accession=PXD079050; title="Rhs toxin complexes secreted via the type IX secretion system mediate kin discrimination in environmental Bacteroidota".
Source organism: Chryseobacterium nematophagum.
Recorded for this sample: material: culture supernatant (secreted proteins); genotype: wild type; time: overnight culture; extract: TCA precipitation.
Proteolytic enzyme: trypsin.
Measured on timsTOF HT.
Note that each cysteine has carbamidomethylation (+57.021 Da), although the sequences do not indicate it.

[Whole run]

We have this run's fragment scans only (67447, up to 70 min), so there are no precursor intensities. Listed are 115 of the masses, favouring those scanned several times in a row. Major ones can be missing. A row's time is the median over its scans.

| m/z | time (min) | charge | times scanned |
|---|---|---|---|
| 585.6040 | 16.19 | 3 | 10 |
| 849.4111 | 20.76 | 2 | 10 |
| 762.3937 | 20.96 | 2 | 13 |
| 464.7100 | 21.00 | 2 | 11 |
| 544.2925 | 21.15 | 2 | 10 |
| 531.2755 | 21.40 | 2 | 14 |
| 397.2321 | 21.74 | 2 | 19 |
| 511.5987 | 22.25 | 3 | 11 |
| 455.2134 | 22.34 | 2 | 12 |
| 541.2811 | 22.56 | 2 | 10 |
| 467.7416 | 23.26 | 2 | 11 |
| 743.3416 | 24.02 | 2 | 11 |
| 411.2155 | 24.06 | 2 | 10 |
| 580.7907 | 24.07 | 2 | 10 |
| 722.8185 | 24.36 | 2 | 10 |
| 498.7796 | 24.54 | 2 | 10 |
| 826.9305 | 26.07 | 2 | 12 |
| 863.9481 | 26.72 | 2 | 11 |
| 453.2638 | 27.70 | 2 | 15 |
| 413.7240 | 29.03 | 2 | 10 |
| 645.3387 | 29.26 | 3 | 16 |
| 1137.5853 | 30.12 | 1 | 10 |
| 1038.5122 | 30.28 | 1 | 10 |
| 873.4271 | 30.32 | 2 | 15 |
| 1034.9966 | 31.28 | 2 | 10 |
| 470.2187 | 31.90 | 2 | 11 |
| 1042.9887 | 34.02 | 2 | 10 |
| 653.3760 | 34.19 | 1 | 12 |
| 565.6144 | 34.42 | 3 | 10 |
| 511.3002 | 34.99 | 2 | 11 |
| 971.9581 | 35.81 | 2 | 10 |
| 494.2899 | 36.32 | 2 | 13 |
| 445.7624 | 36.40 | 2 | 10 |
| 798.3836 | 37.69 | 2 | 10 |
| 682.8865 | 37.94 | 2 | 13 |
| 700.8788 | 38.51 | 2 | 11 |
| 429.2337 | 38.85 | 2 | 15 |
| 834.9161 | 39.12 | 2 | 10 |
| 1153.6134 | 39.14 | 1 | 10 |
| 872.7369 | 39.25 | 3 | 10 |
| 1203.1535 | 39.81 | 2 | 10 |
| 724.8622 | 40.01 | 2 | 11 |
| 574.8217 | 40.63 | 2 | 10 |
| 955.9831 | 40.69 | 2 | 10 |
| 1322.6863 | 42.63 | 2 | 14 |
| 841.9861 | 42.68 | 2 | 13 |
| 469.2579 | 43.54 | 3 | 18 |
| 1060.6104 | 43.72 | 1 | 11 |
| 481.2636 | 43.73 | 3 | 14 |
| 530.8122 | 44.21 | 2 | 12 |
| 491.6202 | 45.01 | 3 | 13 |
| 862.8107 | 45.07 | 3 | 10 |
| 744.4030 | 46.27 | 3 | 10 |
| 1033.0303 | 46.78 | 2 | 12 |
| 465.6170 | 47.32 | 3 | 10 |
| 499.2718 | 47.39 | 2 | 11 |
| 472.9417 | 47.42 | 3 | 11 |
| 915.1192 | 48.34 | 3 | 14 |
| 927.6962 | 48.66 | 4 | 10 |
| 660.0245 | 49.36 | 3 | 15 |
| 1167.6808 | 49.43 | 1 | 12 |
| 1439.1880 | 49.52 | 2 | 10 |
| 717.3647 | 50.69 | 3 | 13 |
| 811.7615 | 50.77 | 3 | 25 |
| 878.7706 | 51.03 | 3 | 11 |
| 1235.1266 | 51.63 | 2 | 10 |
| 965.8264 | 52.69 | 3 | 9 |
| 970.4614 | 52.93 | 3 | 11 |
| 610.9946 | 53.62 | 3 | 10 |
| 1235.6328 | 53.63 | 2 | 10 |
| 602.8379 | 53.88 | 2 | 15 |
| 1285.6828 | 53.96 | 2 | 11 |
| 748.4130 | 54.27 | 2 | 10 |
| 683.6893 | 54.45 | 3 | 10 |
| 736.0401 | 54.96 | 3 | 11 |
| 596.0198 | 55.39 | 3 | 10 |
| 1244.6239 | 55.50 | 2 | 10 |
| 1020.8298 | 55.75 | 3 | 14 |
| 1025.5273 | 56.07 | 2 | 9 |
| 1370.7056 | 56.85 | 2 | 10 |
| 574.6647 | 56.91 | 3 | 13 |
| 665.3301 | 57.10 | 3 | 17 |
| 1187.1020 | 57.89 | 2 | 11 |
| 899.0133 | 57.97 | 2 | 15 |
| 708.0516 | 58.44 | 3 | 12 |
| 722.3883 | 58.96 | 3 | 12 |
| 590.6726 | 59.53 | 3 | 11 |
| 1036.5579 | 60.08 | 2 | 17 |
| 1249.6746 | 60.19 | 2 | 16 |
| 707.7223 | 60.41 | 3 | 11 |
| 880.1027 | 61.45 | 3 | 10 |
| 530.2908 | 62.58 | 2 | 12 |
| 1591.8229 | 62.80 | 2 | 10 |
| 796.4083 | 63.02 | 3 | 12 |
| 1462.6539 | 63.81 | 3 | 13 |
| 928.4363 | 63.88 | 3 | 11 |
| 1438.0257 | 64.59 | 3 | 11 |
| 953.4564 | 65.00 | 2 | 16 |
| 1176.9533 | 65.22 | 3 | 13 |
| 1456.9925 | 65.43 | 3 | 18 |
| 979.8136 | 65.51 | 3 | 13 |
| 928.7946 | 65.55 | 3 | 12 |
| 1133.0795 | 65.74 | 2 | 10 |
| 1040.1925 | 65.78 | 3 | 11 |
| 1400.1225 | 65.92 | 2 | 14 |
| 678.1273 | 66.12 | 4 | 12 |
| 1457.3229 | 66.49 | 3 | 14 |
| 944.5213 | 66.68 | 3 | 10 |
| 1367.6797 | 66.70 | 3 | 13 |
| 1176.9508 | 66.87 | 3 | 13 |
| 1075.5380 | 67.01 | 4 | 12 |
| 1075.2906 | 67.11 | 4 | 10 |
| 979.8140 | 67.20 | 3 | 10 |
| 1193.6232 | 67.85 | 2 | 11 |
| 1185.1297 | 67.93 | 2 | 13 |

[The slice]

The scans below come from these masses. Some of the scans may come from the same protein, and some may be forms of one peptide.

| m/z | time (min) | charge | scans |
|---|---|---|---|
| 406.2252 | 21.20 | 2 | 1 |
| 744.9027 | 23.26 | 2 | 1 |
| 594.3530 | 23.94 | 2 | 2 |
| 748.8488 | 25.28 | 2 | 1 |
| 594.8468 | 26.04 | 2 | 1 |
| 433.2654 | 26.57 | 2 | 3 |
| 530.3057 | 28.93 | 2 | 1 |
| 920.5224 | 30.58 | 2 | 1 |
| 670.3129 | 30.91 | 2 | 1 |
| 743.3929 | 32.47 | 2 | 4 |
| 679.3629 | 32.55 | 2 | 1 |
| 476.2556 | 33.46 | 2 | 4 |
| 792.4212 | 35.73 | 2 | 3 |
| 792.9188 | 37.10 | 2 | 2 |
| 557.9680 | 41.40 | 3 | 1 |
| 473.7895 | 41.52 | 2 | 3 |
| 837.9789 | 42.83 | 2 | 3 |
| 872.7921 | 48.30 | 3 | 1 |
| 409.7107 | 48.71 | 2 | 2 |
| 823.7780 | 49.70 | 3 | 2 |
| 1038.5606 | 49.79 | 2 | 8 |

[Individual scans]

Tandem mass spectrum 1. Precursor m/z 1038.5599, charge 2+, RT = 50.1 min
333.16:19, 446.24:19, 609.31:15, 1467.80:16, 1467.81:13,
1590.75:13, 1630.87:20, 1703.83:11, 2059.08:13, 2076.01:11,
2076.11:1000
Annotated peaks: 1590.75 is b17, 1703.83 is b18 +I, 2076.11 is prec
Ranking: {"DGAAAQYGSDAISGVINIILK": "less likely"}

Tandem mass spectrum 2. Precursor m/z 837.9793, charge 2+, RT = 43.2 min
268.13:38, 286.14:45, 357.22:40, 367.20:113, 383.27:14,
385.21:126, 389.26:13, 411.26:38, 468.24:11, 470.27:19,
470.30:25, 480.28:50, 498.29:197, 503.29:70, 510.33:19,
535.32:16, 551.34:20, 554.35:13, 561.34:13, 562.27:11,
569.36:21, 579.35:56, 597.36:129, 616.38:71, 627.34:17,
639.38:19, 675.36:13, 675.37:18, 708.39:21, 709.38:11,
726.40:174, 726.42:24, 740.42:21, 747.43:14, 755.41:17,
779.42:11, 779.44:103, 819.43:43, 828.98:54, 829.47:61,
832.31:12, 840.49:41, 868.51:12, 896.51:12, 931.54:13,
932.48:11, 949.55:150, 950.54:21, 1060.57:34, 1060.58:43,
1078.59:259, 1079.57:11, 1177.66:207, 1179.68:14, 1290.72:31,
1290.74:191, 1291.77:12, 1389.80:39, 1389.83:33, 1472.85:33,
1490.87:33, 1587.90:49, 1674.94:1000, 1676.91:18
Annotated peaks: 503.29 is y4, 616.38 is y5 +I, 779.44 is y6 +Y, 949.55 is y8 +LG, 1078.59 is y9 +E, 1177.66 is y10 +V, 1290.74 is y11 +L, 1389.80 is y12 +V, 1490.87 is y13 +T, 1587.90 is y14 +P, 286.14 is b3 +SPT, 385.21 is b4 +V, 498.29 is b5 +L, 597.36 is b6 +V, 726.40 is b7 +E, 896.51 is b9 +LG, 819.43 is y7-NH3, 1060.58 is y9-H2O, 1472.85 is y13-H2O, 268.13 is b3-H2O, 367.20 is b4-H2O, 480.28 is b5-H2O, 579.35 is b6-H2O, 708.39 is b7-H2O, 357.22 is a4, 470.30 is a5, 868.51 is a9, 828.98 is prec-H2O²⁺, 829.47 is prec-NH3²⁺, 1674.94 is prec, 411.26 is internal PTVL, 470.27 is internal INNK, 510.33 is internal PTVLV
Ranking: {"SPTVLVELGYINNKK": "almost certain"}

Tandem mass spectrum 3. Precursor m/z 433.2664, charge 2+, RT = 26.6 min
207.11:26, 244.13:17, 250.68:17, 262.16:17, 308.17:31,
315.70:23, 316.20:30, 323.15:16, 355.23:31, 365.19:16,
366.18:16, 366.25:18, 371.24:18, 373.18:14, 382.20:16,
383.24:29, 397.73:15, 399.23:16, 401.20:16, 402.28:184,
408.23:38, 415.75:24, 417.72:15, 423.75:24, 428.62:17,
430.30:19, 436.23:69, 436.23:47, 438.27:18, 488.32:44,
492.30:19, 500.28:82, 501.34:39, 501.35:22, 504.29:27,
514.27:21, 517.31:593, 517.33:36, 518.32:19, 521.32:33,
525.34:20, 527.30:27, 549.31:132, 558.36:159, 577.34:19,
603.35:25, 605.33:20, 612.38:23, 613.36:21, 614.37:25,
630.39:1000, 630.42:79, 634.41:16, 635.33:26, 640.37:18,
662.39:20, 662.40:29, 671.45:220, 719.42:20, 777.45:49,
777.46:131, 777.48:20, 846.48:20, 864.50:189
Annotated peaks: 430.30 is y4, 501.34 is y5 +A, 558.36 is y6 +G, 671.45 is y7 +I, 308.17 is b3 +GHI, 365.19 is b4 +G, 436.23 is b5 +A, 549.31 is b6 +I, 662.40 is b7 +L, 719.42 is b8 +G, 521.32 is a6, 634.41 is a7
Ranking: {"GHIGAILGK": "almost certain"}

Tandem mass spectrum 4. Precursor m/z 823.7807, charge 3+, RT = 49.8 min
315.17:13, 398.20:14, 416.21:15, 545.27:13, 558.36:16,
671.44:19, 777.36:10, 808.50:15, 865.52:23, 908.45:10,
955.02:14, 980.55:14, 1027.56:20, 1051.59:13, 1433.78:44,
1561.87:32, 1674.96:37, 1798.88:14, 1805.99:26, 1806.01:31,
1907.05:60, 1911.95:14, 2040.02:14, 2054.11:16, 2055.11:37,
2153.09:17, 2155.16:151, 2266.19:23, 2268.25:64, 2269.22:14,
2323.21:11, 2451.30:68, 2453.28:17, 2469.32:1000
Against scan 3, the neutral mass is about 1603.80 Da heavier. Recurring here: scan 3's y6 and y7. Moved by the same mass: scan 3's b3 to 1911.95 (b18 here), b5 to 2040.02 (b20 here), b6 to 2153.09 (b21 here), b7 to 2266.19 (b22 here), b8 to 2323.21 (b23 here).
Annotated peaks: 558.36 is y6, 671.44 is y7 +I, 808.50 is y8 +H, 865.52 is y9 +G, 980.55 is y10 +D, 1051.59 is y11 +A, 1433.78 is y15, 1561.87 is y16 +K, 1674.96 is y17 +I, 1805.99 is y18 +M, 1907.05 is y19 +T, 2054.11 is y20 +F, 1027.56 is y20²⁺, 2155.16 is y21 +T, 2268.25 is y22 +I, 315.17 is b3 +SNI, 416.21 is b4 +T, 908.45 is b8, 1798.88 is b17, 1911.95 is b18 +I, 2040.02 is b20 +GA, 2153.09 is b21 +I, 2266.19 is b22 +L, 2323.21 is b23 +G, 398.20 is b4-H2O, 545.27 is b5-H2O, 777.36 is b7-H2O, 2469.32 is prec, 2055.11 is y20 13C
Ranking: {"SNITFTMIKPDAVADGHIGAILGK": "almost certain"}

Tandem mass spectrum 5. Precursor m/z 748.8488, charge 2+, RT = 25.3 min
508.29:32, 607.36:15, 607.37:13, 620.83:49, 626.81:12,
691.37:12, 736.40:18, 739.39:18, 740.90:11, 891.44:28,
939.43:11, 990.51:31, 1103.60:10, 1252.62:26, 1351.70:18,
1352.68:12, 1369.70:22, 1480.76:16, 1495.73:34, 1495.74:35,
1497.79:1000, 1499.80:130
Annotated peaks: no ion series assigned
Ranking: no reliable match
Several fragments fit a peptide of similar m/z: KEHLVEATNTEVK, charge 2, m/z 749.40; its peaks: 508.29 is b4, 607.36 is b5, 691.37 is y6, 736.40 is b6, 891.44 is y8, 990.51 is y9, 1252.62 is b11, 1369.70 is y12

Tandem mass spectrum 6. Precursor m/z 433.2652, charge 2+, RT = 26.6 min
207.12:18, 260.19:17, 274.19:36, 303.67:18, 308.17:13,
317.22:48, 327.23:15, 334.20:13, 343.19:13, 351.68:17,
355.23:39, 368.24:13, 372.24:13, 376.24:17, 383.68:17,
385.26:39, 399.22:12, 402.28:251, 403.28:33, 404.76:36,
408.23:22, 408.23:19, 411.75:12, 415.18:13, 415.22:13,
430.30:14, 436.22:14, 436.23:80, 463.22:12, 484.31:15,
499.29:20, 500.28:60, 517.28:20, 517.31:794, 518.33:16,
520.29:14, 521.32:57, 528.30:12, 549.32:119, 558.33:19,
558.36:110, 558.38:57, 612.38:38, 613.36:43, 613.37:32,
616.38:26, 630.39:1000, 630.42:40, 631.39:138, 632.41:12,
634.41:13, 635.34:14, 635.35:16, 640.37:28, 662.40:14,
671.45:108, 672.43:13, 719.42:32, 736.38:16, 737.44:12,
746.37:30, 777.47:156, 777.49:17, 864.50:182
The same precursor as scan 3 and at about the same time. The peaks in common include that scan's b3, b5, b6, b7, b8, y4, y6 and y7.
Annotated peaks: 317.22 is y3 +LGK, 430.30 is y4 +I, 558.36 is y6 +GA, 671.45 is y7 +I, 404.76 is y8²⁺ +H, 308.17 is b3 +GHI, 436.23 is b5 +GA, 549.32 is b6 +I, 662.40 is b7 +L, 719.42 is b8 +G, 484.31 is y5-NH3, 408.23 is a5, 521.32 is a6
Ranking: {"GHIGAILGK": "highly likely"}

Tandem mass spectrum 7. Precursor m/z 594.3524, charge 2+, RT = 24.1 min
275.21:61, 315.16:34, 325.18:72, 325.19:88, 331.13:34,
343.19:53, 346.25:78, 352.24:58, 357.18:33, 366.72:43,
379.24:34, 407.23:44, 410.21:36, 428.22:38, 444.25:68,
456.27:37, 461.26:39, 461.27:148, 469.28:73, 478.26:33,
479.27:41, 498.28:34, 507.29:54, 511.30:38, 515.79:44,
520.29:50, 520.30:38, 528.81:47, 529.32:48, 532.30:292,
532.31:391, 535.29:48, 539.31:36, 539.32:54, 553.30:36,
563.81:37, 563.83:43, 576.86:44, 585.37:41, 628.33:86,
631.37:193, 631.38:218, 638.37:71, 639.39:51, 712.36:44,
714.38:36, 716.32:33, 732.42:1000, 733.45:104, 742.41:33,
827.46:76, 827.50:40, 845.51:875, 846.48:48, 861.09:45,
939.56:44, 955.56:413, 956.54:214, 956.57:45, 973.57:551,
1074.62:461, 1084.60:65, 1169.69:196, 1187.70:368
Annotated peaks: 275.21 is y2 +KK, 346.25 is y3 +A, 461.27 is y4 +D, 532.31 is y5 +A, 631.38 is y6 +V, 732.42 is y7 +T, 366.72 is y7²⁺, 845.51 is y8 +L, 973.57 is y9 +Q, 1074.62 is y10 +T, 343.19 is b3 +LTQ, 444.25 is y4-NH3, 827.50 is y8-H2O, 955.56 is y9-H2O, 956.54 is y9-NH3, 528.81 is y10-H2O²⁺, 325.19 is b3-H2O, 539.32 is b5-H2O, 1187.70 is prec, 357.18 is internal VADA
Ranking: {"LTQLTVADAKK": "almost certain"}

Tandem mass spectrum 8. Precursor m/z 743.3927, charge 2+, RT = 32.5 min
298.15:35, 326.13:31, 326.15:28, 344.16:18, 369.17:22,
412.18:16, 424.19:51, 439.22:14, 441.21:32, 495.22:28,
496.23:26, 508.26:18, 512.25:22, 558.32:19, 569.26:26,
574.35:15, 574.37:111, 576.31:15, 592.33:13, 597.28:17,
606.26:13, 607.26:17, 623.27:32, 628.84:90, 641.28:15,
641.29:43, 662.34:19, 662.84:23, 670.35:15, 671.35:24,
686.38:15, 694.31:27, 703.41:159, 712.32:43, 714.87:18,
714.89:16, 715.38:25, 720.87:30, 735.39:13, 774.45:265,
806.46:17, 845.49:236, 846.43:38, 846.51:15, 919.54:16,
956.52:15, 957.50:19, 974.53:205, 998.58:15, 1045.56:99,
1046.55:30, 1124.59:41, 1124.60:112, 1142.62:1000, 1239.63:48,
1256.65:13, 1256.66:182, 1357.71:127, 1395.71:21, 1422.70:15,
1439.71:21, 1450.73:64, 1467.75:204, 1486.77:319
Annotated peaks: 574.37 is y5, 703.41 is y6 +E, 774.45 is y7 +A, 845.49 is y8 +A, 974.53 is y9 +E, 1045.56 is y10 +A, 1142.62 is y11 +P, 1256.66 is y12 +N, 628.84 is y12²⁺, 1357.71 is y13 +T, 714.87 is y14²⁺ +A, 344.16 is b4, 441.21 is b5 +P, 512.25 is b6 +A, 641.29 is b7 +E, 686.38 is y6-NH3, 956.52 is y9-H2O, 957.50 is y9-NH3, 1124.60 is y11-H2O, 1239.63 is y12-NH3, 670.35 is y13-H2O²⁺, 326.15 is b4-H2O, 424.19 is b5-NH3, 495.22 is b6-NH3, 694.31 is b8-H2O, 569.26 is internal PAEAAE
Ranking: {"GATNPAEAAEGTIRK": "almost certain"}

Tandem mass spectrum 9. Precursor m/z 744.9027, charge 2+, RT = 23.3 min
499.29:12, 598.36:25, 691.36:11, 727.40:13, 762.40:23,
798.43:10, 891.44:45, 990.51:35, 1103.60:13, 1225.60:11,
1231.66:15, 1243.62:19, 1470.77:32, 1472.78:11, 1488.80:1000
Annotated peaks: 691.36 is y6, 762.40 is y7 +A, 891.44 is y8 +E, 990.51 is y9 +V, 1103.60 is y10 +L, 1231.66 is y11 +Q, 499.29 is b4, 598.36 is b5 +V, 727.40 is b6 +E, 798.43 is b7 +A, 1243.62 is b11, 1225.60 is b11-H2O, 1488.80 is prec
Ranking: {"KEQLVEATNTEVK": "more likely than not"}

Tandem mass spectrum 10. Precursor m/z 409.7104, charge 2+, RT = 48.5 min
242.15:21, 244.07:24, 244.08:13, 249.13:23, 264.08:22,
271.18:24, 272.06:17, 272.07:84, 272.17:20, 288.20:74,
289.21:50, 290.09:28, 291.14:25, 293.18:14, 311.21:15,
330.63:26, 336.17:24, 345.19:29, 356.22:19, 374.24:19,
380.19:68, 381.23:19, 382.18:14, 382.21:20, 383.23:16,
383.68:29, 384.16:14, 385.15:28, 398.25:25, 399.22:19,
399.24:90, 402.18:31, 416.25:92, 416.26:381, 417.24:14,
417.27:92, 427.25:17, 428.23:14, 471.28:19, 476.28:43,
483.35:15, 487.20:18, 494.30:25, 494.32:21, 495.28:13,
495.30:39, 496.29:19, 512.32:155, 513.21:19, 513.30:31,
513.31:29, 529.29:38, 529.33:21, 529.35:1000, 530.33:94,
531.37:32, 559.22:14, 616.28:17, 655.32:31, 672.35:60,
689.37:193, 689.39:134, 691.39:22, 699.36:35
Annotated peaks: no ion series assigned
Ranking: unassigned

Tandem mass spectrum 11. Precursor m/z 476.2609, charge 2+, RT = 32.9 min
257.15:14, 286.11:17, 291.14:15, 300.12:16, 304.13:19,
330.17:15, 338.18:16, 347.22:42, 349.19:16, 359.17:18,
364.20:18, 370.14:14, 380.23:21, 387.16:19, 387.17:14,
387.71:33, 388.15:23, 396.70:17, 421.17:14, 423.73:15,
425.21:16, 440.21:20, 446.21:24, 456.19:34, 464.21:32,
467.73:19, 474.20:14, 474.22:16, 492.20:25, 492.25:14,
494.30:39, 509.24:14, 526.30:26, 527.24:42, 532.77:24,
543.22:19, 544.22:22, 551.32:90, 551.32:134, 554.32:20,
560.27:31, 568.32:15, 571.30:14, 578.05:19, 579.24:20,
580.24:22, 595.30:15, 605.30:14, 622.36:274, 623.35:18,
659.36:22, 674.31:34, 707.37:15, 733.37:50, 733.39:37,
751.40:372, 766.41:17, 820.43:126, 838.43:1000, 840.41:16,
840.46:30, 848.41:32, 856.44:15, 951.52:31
Annotated peaks: 347.22 is y3 +SIK, 494.30 is y4 +F, 551.32 is y5 +G, 622.36 is y6 +A, 751.40 is y7 +E, 838.43 is y8 +S, 330.17 is b3 +ISE, 605.30 is b6 +AGF, 733.39 is y7-H2O, 820.43 is y8-H2O, 440.21 is b5-H2O, 674.31 is b7-H2O, 951.52 is prec
Ranking: {"ISEAGFSIK": "almost certain"}

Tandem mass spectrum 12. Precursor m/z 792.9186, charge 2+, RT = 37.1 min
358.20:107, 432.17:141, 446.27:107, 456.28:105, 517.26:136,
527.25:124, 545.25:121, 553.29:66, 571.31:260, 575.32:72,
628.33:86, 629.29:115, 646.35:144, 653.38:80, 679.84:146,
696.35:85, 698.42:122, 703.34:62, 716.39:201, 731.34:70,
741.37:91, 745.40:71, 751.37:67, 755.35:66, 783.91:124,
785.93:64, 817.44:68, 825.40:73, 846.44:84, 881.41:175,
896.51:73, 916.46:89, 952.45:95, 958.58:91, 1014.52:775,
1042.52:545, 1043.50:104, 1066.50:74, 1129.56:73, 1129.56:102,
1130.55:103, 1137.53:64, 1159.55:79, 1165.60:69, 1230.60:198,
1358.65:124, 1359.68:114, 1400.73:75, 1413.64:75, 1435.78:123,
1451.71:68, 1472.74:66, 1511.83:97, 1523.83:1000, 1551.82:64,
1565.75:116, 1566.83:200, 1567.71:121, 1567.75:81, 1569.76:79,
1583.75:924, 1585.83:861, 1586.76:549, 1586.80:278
Annotated peaks: 446.27 is y4, 575.32 is y5 +E, 646.35 is y6 +A, 846.44 is y8 +EA, 1014.52 is y10 +PA, 1129.56 is y11 +N(+0.98), 1230.60 is y12 +T, 1358.65 is y14 +GA, 679.84 is y14²⁺, 456.28 is b5, 571.31 is b6 +N(+0.98), 553.29 is b6-H2O, 783.91 is prec-H2O²⁺
Ranking: {"LIGATN(+0.98)PAEAAEGTIR": "almost certain"}

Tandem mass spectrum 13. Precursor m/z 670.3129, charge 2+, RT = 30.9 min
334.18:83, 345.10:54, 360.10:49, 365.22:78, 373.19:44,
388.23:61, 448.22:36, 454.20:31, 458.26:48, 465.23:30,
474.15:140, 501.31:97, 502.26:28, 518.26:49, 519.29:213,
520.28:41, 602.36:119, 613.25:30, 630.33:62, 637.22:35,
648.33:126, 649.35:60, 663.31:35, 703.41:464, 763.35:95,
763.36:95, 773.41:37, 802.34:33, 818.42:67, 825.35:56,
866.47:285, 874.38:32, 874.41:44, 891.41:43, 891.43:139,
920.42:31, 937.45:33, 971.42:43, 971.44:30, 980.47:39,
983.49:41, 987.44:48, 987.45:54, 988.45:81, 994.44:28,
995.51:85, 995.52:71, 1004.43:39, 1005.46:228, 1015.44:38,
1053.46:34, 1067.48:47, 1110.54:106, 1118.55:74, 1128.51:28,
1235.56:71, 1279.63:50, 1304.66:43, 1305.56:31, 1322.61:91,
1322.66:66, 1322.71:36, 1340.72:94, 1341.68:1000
Annotated peaks: 388.23 is y3 +VNR, 501.31 is y4 +L, 602.36 is y5 +T, 703.41 is y6 +T, 866.47 is y7 +Y, 995.52 is y8 +E, 1110.54 is y9 +D, 345.10 is b3 +NDD, 474.15 is b4 +E, 637.22 is b5 +Y, 360.10 is internal DDE
Ranking: {"NDDEYTTLVNR": "almost certain"}
Probable co-eluting peptide: GYINQDEPFQK, charge 2, m/z 669.82; its peaks: 448.22 is b4, 519.29 is y4, 763.36 is y6, 891.43 is y7, 1005.46 is y8, 1118.55 is y9

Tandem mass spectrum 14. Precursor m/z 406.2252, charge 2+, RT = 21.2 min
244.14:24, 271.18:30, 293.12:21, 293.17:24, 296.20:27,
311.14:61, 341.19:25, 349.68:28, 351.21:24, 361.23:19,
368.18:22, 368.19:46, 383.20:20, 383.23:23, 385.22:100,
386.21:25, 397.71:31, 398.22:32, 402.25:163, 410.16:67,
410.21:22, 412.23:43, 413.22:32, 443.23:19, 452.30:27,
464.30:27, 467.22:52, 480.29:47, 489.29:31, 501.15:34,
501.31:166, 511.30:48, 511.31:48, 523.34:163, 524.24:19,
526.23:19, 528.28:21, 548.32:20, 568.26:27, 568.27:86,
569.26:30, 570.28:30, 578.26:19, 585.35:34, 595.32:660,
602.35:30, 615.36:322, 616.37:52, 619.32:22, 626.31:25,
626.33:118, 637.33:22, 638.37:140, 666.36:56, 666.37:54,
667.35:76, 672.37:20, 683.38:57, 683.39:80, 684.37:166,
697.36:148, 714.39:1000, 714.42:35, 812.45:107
Annotated peaks: 402.25 is y4, 501.31 is y5 +V, 311.14 is b2 +YF, 410.21 is b3 +V, 637.33 is b6 +LGG, 385.22 is y4-NH3, 619.32 is b6-H2O, 397.71 is prec-NH3²⁺
Ranking: {"YFVLGGR": "less likely"}

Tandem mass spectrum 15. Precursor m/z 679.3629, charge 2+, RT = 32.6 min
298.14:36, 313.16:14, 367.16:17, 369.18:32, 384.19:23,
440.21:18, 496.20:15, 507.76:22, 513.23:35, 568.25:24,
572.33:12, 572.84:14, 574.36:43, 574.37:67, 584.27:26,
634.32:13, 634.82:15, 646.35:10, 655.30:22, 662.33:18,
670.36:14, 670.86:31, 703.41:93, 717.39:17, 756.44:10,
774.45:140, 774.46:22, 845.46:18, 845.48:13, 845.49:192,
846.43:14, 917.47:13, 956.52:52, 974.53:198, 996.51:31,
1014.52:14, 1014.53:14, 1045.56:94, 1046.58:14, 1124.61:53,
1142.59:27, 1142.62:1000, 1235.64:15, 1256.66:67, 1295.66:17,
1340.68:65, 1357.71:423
Compared with scan 8, the neutral mass is about 128.06 Da lighter. The peaks in common include that scan's y5, y6, y7, y8, y9, y10, y11 and y12. Moved by the same mass: that scan's b5 to 313.16 (b3 here), b6 to 384.19 (b4 here), b7 to 513.23 (b5 here).
Annotated peaks: 574.37 is y5, 703.41 is y6 +E, 774.45 is y7 +A, 845.49 is y8 +A, 974.53 is y9 +E, 1045.56 is y10 +A, 1142.62 is y11 +P, 1256.66 is y12 +N, 313.16 is b3 +TNP, 384.19 is b4 +A, 513.23 is b5 +E, 584.27 is b6 +A, 655.30 is b7 +A, 756.44 is y7-H2O, 956.52 is y9-H2O, 1124.61 is y11-H2O, 367.16 is b4-NH3, 496.20 is b5-NH3, 670.36 is prec-H2O²⁺, 1357.71 is prec, 298.14 is internal PAE, 369.18 is internal PAEA
Ranking: {"TNPAEAAEGTIRK": "almost certain"}

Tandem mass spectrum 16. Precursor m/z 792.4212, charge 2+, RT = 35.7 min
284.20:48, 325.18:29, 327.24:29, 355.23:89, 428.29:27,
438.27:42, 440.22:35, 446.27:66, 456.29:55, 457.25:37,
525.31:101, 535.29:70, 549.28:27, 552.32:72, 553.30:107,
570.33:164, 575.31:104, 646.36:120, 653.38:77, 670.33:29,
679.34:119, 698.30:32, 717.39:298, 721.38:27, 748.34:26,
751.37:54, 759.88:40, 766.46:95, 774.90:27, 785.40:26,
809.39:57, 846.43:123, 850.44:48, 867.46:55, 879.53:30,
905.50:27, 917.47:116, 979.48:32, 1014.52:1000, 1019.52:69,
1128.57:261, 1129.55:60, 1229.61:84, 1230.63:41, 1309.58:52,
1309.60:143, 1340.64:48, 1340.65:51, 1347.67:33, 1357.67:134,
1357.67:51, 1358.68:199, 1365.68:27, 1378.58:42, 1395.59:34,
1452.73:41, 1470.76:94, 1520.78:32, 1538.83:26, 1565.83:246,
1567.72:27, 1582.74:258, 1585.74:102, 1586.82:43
Compared with scan 12, this peptide measures about 0.99 Da lighter. Shared peaks include scan 12's b5, y4, y5, y6, y8 and y10. Shifted by that mass, divided by the ion's charge: that scan's b6 to 570.33, y11 to 1128.57, y12 to 1229.61, y14 to 1357.67, y14²⁺ to 679.34.
Annotated peaks: 446.27 is y4, 575.31 is y5 +E, 646.36 is y6 +A, 717.39 is y7 +A, 846.43 is y8 +E, 917.47 is y9 +A, 1014.52 is y10 +P, 1128.57 is y11 +N, 1229.61 is y12 +T, 1357.67 is y14 +GA, 679.34 is y14²⁺, 1470.76 is y15 +I, 284.20 is b3 +LIG, 355.23 is b4 +A, 456.29 is b5 +T, 570.33 is b6 +N, 867.46 is b9 +PAE, 1340.64 is y14-NH3, 670.33 is y14-H2O²⁺, 1452.73 is y15-H2O, 438.27 is b5-H2O, 552.32 is b6-H2O, 553.30 is b6-NH3, 850.44 is b9-NH3, 327.24 is a4, 440.22 is internal PAEAA
Ranking: {"LIGATNPAEAAEGTIR": "almost certain"}

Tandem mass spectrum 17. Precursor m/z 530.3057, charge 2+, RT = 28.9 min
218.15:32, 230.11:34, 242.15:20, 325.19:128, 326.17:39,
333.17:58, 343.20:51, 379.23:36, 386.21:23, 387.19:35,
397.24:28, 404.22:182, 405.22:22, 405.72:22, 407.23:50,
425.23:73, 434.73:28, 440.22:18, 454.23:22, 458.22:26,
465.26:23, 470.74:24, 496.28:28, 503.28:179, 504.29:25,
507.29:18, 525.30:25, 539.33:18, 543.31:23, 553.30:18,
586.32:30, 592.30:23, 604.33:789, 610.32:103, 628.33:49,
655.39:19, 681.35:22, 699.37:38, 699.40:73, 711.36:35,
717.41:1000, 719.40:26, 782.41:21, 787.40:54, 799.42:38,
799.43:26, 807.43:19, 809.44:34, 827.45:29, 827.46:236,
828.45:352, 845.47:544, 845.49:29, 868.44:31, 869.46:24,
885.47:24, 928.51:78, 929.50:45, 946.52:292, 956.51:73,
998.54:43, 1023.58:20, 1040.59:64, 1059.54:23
Compared with scan 7, this peptide measures about 128.09 Da lighter. Shared peaks include that scan's b3. Moved by the same mass: scan 7's y3 to 218.15 (y2 here), y4 to 333.17 (y3 here), y5 to 404.22 (y4 here), y6 to 503.28 (y5 here), y7 to 604.33 (y6 here).
Annotated peaks: 218.15 is y2 +AK, 333.17 is y3 +D, 404.22 is y4 +A, 503.28 is y5 +V, 604.33 is y6 +T, 717.41 is y7 +L, 845.47 is y8 +Q, 946.52 is y9 +T, 343.20 is b3 +LTQ, 386.21 is y4-H2O, 387.19 is y4-NH3, 586.32 is y6-H2O, 699.40 is y7-H2O, 827.46 is y8-H2O, 828.45 is y8-NH3, 928.51 is y9-H2O, 929.50 is y9-NH3, 325.19 is b3-H2O, 326.17 is b3-NH3, 539.33 is b5-H2O, 230.11 is internal TQ
Ranking: {"LTQLTVADAK": "almost certain"}

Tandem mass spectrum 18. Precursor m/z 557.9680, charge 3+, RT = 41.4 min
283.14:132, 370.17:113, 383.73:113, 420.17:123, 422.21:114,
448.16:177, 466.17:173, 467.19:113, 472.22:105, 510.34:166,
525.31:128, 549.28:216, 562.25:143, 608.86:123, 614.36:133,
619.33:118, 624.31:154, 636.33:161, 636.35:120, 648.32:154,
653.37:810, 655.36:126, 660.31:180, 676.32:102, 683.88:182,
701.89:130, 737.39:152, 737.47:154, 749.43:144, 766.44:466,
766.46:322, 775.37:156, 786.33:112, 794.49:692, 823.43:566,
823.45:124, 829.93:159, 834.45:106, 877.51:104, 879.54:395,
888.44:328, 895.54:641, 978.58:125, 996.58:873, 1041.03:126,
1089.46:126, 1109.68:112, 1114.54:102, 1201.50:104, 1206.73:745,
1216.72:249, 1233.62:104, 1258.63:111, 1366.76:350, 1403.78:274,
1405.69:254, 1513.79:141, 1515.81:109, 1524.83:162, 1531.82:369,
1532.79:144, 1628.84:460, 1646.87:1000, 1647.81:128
Annotated peaks: 510.34 is y4, 737.47 is y6 +NL, 794.49 is y7 +G, 895.54 is y8 +T, 996.58 is y9 +T, 1109.68 is y10 +I, 1206.73 is y11 +P, 1366.76 is y12 +C, 683.88 is y12²⁺, 1524.83 is y14 +GT, 466.17 is b4, 676.32 is b6 +PI, 877.51 is y8-H2O, 978.58 is y9-H2O, 448.16 is b4-H2O, 648.32 is a6, 422.21 is internal GNLH, 472.22 is internal TCPI
Ranking: {"FGTCPITTGNLHILK": "almost certain"}

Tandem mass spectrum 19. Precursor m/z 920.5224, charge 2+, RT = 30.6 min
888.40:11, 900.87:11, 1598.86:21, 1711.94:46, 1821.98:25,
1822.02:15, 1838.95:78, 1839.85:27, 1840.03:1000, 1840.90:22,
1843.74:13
Annotated peaks: 1598.86 is y16, 1711.94 is y17 +L, 1840.03 is prec
Ranking: {"KLIGATNPAEAAEGTIRK": "about even"}

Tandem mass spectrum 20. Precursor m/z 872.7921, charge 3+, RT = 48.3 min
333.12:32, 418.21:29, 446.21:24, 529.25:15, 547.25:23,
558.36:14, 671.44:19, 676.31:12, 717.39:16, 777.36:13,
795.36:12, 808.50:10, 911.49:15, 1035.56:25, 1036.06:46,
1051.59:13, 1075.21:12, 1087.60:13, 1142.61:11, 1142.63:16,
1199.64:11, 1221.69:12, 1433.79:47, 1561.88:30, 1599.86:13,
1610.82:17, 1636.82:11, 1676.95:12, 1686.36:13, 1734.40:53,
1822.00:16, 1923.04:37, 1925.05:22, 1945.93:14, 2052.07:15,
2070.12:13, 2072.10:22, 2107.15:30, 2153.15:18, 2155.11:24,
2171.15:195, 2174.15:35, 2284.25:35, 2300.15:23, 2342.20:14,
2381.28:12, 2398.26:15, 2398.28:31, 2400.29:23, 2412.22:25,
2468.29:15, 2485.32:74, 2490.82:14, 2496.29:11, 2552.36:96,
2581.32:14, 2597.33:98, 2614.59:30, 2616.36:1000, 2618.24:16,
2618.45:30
Compared with scan 4, the neutral mass is about 147.03 Da heavier. Shared peaks include that scan's y6, y7, y8, y11, y15 and y16. Moved by the same mass: that scan's b17 to 1945.93 (b18 here), b21 to 2300.15 (b22 here), y17 to 1822.00 (y18 here).
Annotated peaks: 558.36 is y6, 671.44 is y7 +I, 808.50 is y8 +H, 1051.59 is y11 +ADG, 1221.69 is y13 +AV, 1433.79 is y15 +PD, 717.39 is y15²⁺, 1561.88 is y16 +K, 1822.00 is y18 +M(+15.99)I, 911.49 is y18²⁺, 1923.04 is y19 +T, 2070.12 is y20 +F, 1035.56 is y20²⁺, 2171.15 is y21 +T, 2284.25 is y22 +I, 1142.61 is y22²⁺, 2398.28 is y23 +N, 1199.64 is y23²⁺, 2485.32 is y24 +S, 333.12 is b3 +MSN, 446.21 is b4 +I, 547.25 is b5 +T, 795.36 is b7 +FT, 1636.82 is b15, 1945.93 is b18 +DGH, 2300.15 is b22, 2052.07 is y20-H2O, 2107.15 is y21-CH4SO, 2153.15 is y21-H2O, 2381.28 is y23-NH3, 2468.29 is y24-NH3, 529.25 is b5-H2O, 676.31 is b6-H2O, 777.36 is b7-H2O, 418.21 is a4, 2616.36 is prec, 1036.06 is y20²⁺ 13C
Ranking: {"MSNITFTM(+15.99)IKPDAVADGHIGAILGK": "almost certain"}

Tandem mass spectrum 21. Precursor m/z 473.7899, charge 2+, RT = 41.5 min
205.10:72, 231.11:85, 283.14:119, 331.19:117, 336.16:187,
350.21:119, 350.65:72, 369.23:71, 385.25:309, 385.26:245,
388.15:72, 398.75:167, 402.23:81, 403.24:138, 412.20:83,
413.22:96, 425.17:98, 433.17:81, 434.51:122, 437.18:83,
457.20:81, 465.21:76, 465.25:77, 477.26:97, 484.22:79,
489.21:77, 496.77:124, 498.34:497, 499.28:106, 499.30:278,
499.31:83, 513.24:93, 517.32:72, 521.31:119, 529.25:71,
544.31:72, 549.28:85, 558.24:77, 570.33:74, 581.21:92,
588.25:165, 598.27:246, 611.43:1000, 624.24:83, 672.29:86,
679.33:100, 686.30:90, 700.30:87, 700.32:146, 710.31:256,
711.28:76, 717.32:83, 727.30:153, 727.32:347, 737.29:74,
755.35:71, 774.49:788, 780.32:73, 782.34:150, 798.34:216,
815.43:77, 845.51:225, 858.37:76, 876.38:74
Annotated peaks: 385.25 is y3 +PLR, 498.34 is y4 +I, 611.43 is y5 +I, 774.49 is y6 +Y, 845.51 is y7 +A, 336.16 is b3 +TAY, 544.31 is b5-H2O
Ranking: {"TAYIIPLR": "almost certain"}

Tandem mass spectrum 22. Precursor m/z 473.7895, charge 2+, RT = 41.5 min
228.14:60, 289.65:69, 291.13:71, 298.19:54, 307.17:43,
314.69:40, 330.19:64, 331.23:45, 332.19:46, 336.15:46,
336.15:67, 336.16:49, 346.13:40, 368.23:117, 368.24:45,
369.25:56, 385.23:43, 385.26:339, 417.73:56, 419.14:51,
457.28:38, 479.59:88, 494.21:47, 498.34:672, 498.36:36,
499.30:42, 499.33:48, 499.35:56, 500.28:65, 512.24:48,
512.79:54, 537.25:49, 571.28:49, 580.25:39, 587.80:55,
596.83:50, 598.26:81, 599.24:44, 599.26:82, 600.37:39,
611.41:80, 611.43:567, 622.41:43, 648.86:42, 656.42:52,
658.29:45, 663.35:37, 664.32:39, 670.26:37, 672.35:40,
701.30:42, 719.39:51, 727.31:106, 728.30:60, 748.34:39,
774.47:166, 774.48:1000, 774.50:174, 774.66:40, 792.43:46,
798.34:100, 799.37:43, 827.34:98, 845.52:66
The same precursor as scan 21 and at about the same time. The peaks in common include that scan's b3, y3, y4, y5, y6 and y7.
Annotated peaks: 385.26 is y3 +PLR, 498.34 is y4 +I, 611.43 is y5 +I, 774.48 is y6 +Y, 845.52 is y7 +A, 336.15 is b3 +TAY, 368.23 is y3-NH3
Ranking: {"TAYIIPLR": "almost certain"}

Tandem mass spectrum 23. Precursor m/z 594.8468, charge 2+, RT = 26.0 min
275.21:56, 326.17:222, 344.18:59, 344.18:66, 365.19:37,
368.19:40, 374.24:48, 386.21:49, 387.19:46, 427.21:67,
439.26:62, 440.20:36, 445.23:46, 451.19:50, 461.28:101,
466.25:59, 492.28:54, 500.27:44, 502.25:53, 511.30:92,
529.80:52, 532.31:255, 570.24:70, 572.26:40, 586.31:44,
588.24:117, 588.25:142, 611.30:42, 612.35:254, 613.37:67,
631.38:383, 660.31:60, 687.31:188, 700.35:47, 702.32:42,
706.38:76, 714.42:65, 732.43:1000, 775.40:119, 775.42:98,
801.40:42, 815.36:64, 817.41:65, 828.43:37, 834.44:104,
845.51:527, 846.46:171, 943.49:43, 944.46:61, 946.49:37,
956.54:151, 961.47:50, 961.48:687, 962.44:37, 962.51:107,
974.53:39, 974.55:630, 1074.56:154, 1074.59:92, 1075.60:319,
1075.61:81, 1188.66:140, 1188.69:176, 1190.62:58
Compared with scan 7, this peptide measures about 0.99 Da heavier. The peaks in common include scan 7's y2, y4, y5, y6, y7 and y8. Moved by the same mass: scan 7's b3 to 344.18, y9 to 974.55, y10 to 1075.60.
Annotated peaks: 275.21 is y2 +KK, 461.28 is y4 +DA, 532.31 is y5 +A, 631.38 is y6 +V, 732.43 is y7 +T, 845.51 is y8 +L, 974.55 is y9 +Q(+0.98), 1075.60 is y10 +T, 344.18 is b3 +LTQ(+0.98), 613.37 is y6-H2O, 714.42 is y7-H2O, 956.54 is y9-H2O, 326.17 is b3-H2O, 439.26 is b4-H2O, 1188.69 is prec, 386.21 is internal ADAK, 387.19 is internal TVAD, 445.23 is internal TQ(+0.98)LT
Ranking: {"LTQ(+0.98)LTVADAKK": "almost certain"}

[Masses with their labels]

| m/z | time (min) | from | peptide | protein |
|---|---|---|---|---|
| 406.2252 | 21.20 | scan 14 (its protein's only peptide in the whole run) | YFVLGGR (only a guess) | Uncharacterized protein (A0A3M7LDJ0), if the peptide is right (rests on one peptide) |
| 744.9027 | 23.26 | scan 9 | KEQLVEATNTEVK (uncertain) | - |
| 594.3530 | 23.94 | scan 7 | LTQLTVADAKK | ndk |
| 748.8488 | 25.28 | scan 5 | not assigned | - |
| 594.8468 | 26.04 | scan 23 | LTQ(+0.98)LTVADAKK | ndk |
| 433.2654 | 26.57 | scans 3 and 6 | GHIGAILGK | ndk |
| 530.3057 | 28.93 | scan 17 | LTQLTVADAK | ndk |
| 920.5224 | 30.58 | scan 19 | KLIGATNPAEAAEGTIRK (uncertain) | ndk, if the peptide is right |
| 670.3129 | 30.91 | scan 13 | NDDEYTTLVNR | N-acetylmuramoyl-L-alanine amidase (A0A3M7LB26) |
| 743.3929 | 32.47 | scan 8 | GATNPAEAAEGTIRK | ndk |
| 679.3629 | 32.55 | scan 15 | TNPAEAAEGTIRK | ndk |
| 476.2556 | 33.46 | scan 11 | ISEAGFSIK | ndk |
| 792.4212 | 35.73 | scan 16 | LIGATNPAEAAEGTIR | ndk |
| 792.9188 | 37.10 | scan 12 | LIGATN(+0.98)PAEAAEGTIR | ndk |
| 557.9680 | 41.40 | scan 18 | FGTCPITTGNLHILK | N-acetylmuramoyl-L-alanine amidase (A0A3M7LB26) |
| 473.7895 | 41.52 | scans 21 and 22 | TAYIIPLR | Uncharacterized protein (A0A3M7L864) |
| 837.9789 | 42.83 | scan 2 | SPTVLVELGYINNKK | N-acetylmuramoyl-L-alanine amidase (A0A3M7LB26) |
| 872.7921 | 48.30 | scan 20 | MSNITFTM(+15.99)IKPDAVADGHIGAILGK | ndk |
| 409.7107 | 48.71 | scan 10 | not assigned | - |
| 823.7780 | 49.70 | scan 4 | SNITFTMIKPDAVADGHIGAILGK | ndk |
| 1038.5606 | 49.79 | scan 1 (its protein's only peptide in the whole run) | DGAAAQYGSDAISGVINIILK (only a guess) | TonB-dependent receptor (A0A3M7LEV1), if the peptide is right (rests on one peptide) |

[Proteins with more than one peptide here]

- Scans 2, 13 and 18: 3 peptides of N-acetylmuramoyl-L-alanine amidase (D1632_06280, A0A3M7LB26). These scans cover residues 75-85, 136-150 and 154-168 of its 193 residues.
- Scans 3, 4, 6, 7, 8, 11, 12, 15, 16, 17, 20 and 23: 9 peptides of Nucleoside diphosphate kinase (ndk, A0A3M7LCC5). These scans cover residues 1-34, 38-48 and 88-104 of its 138 residues. Scan 19 may belong here too.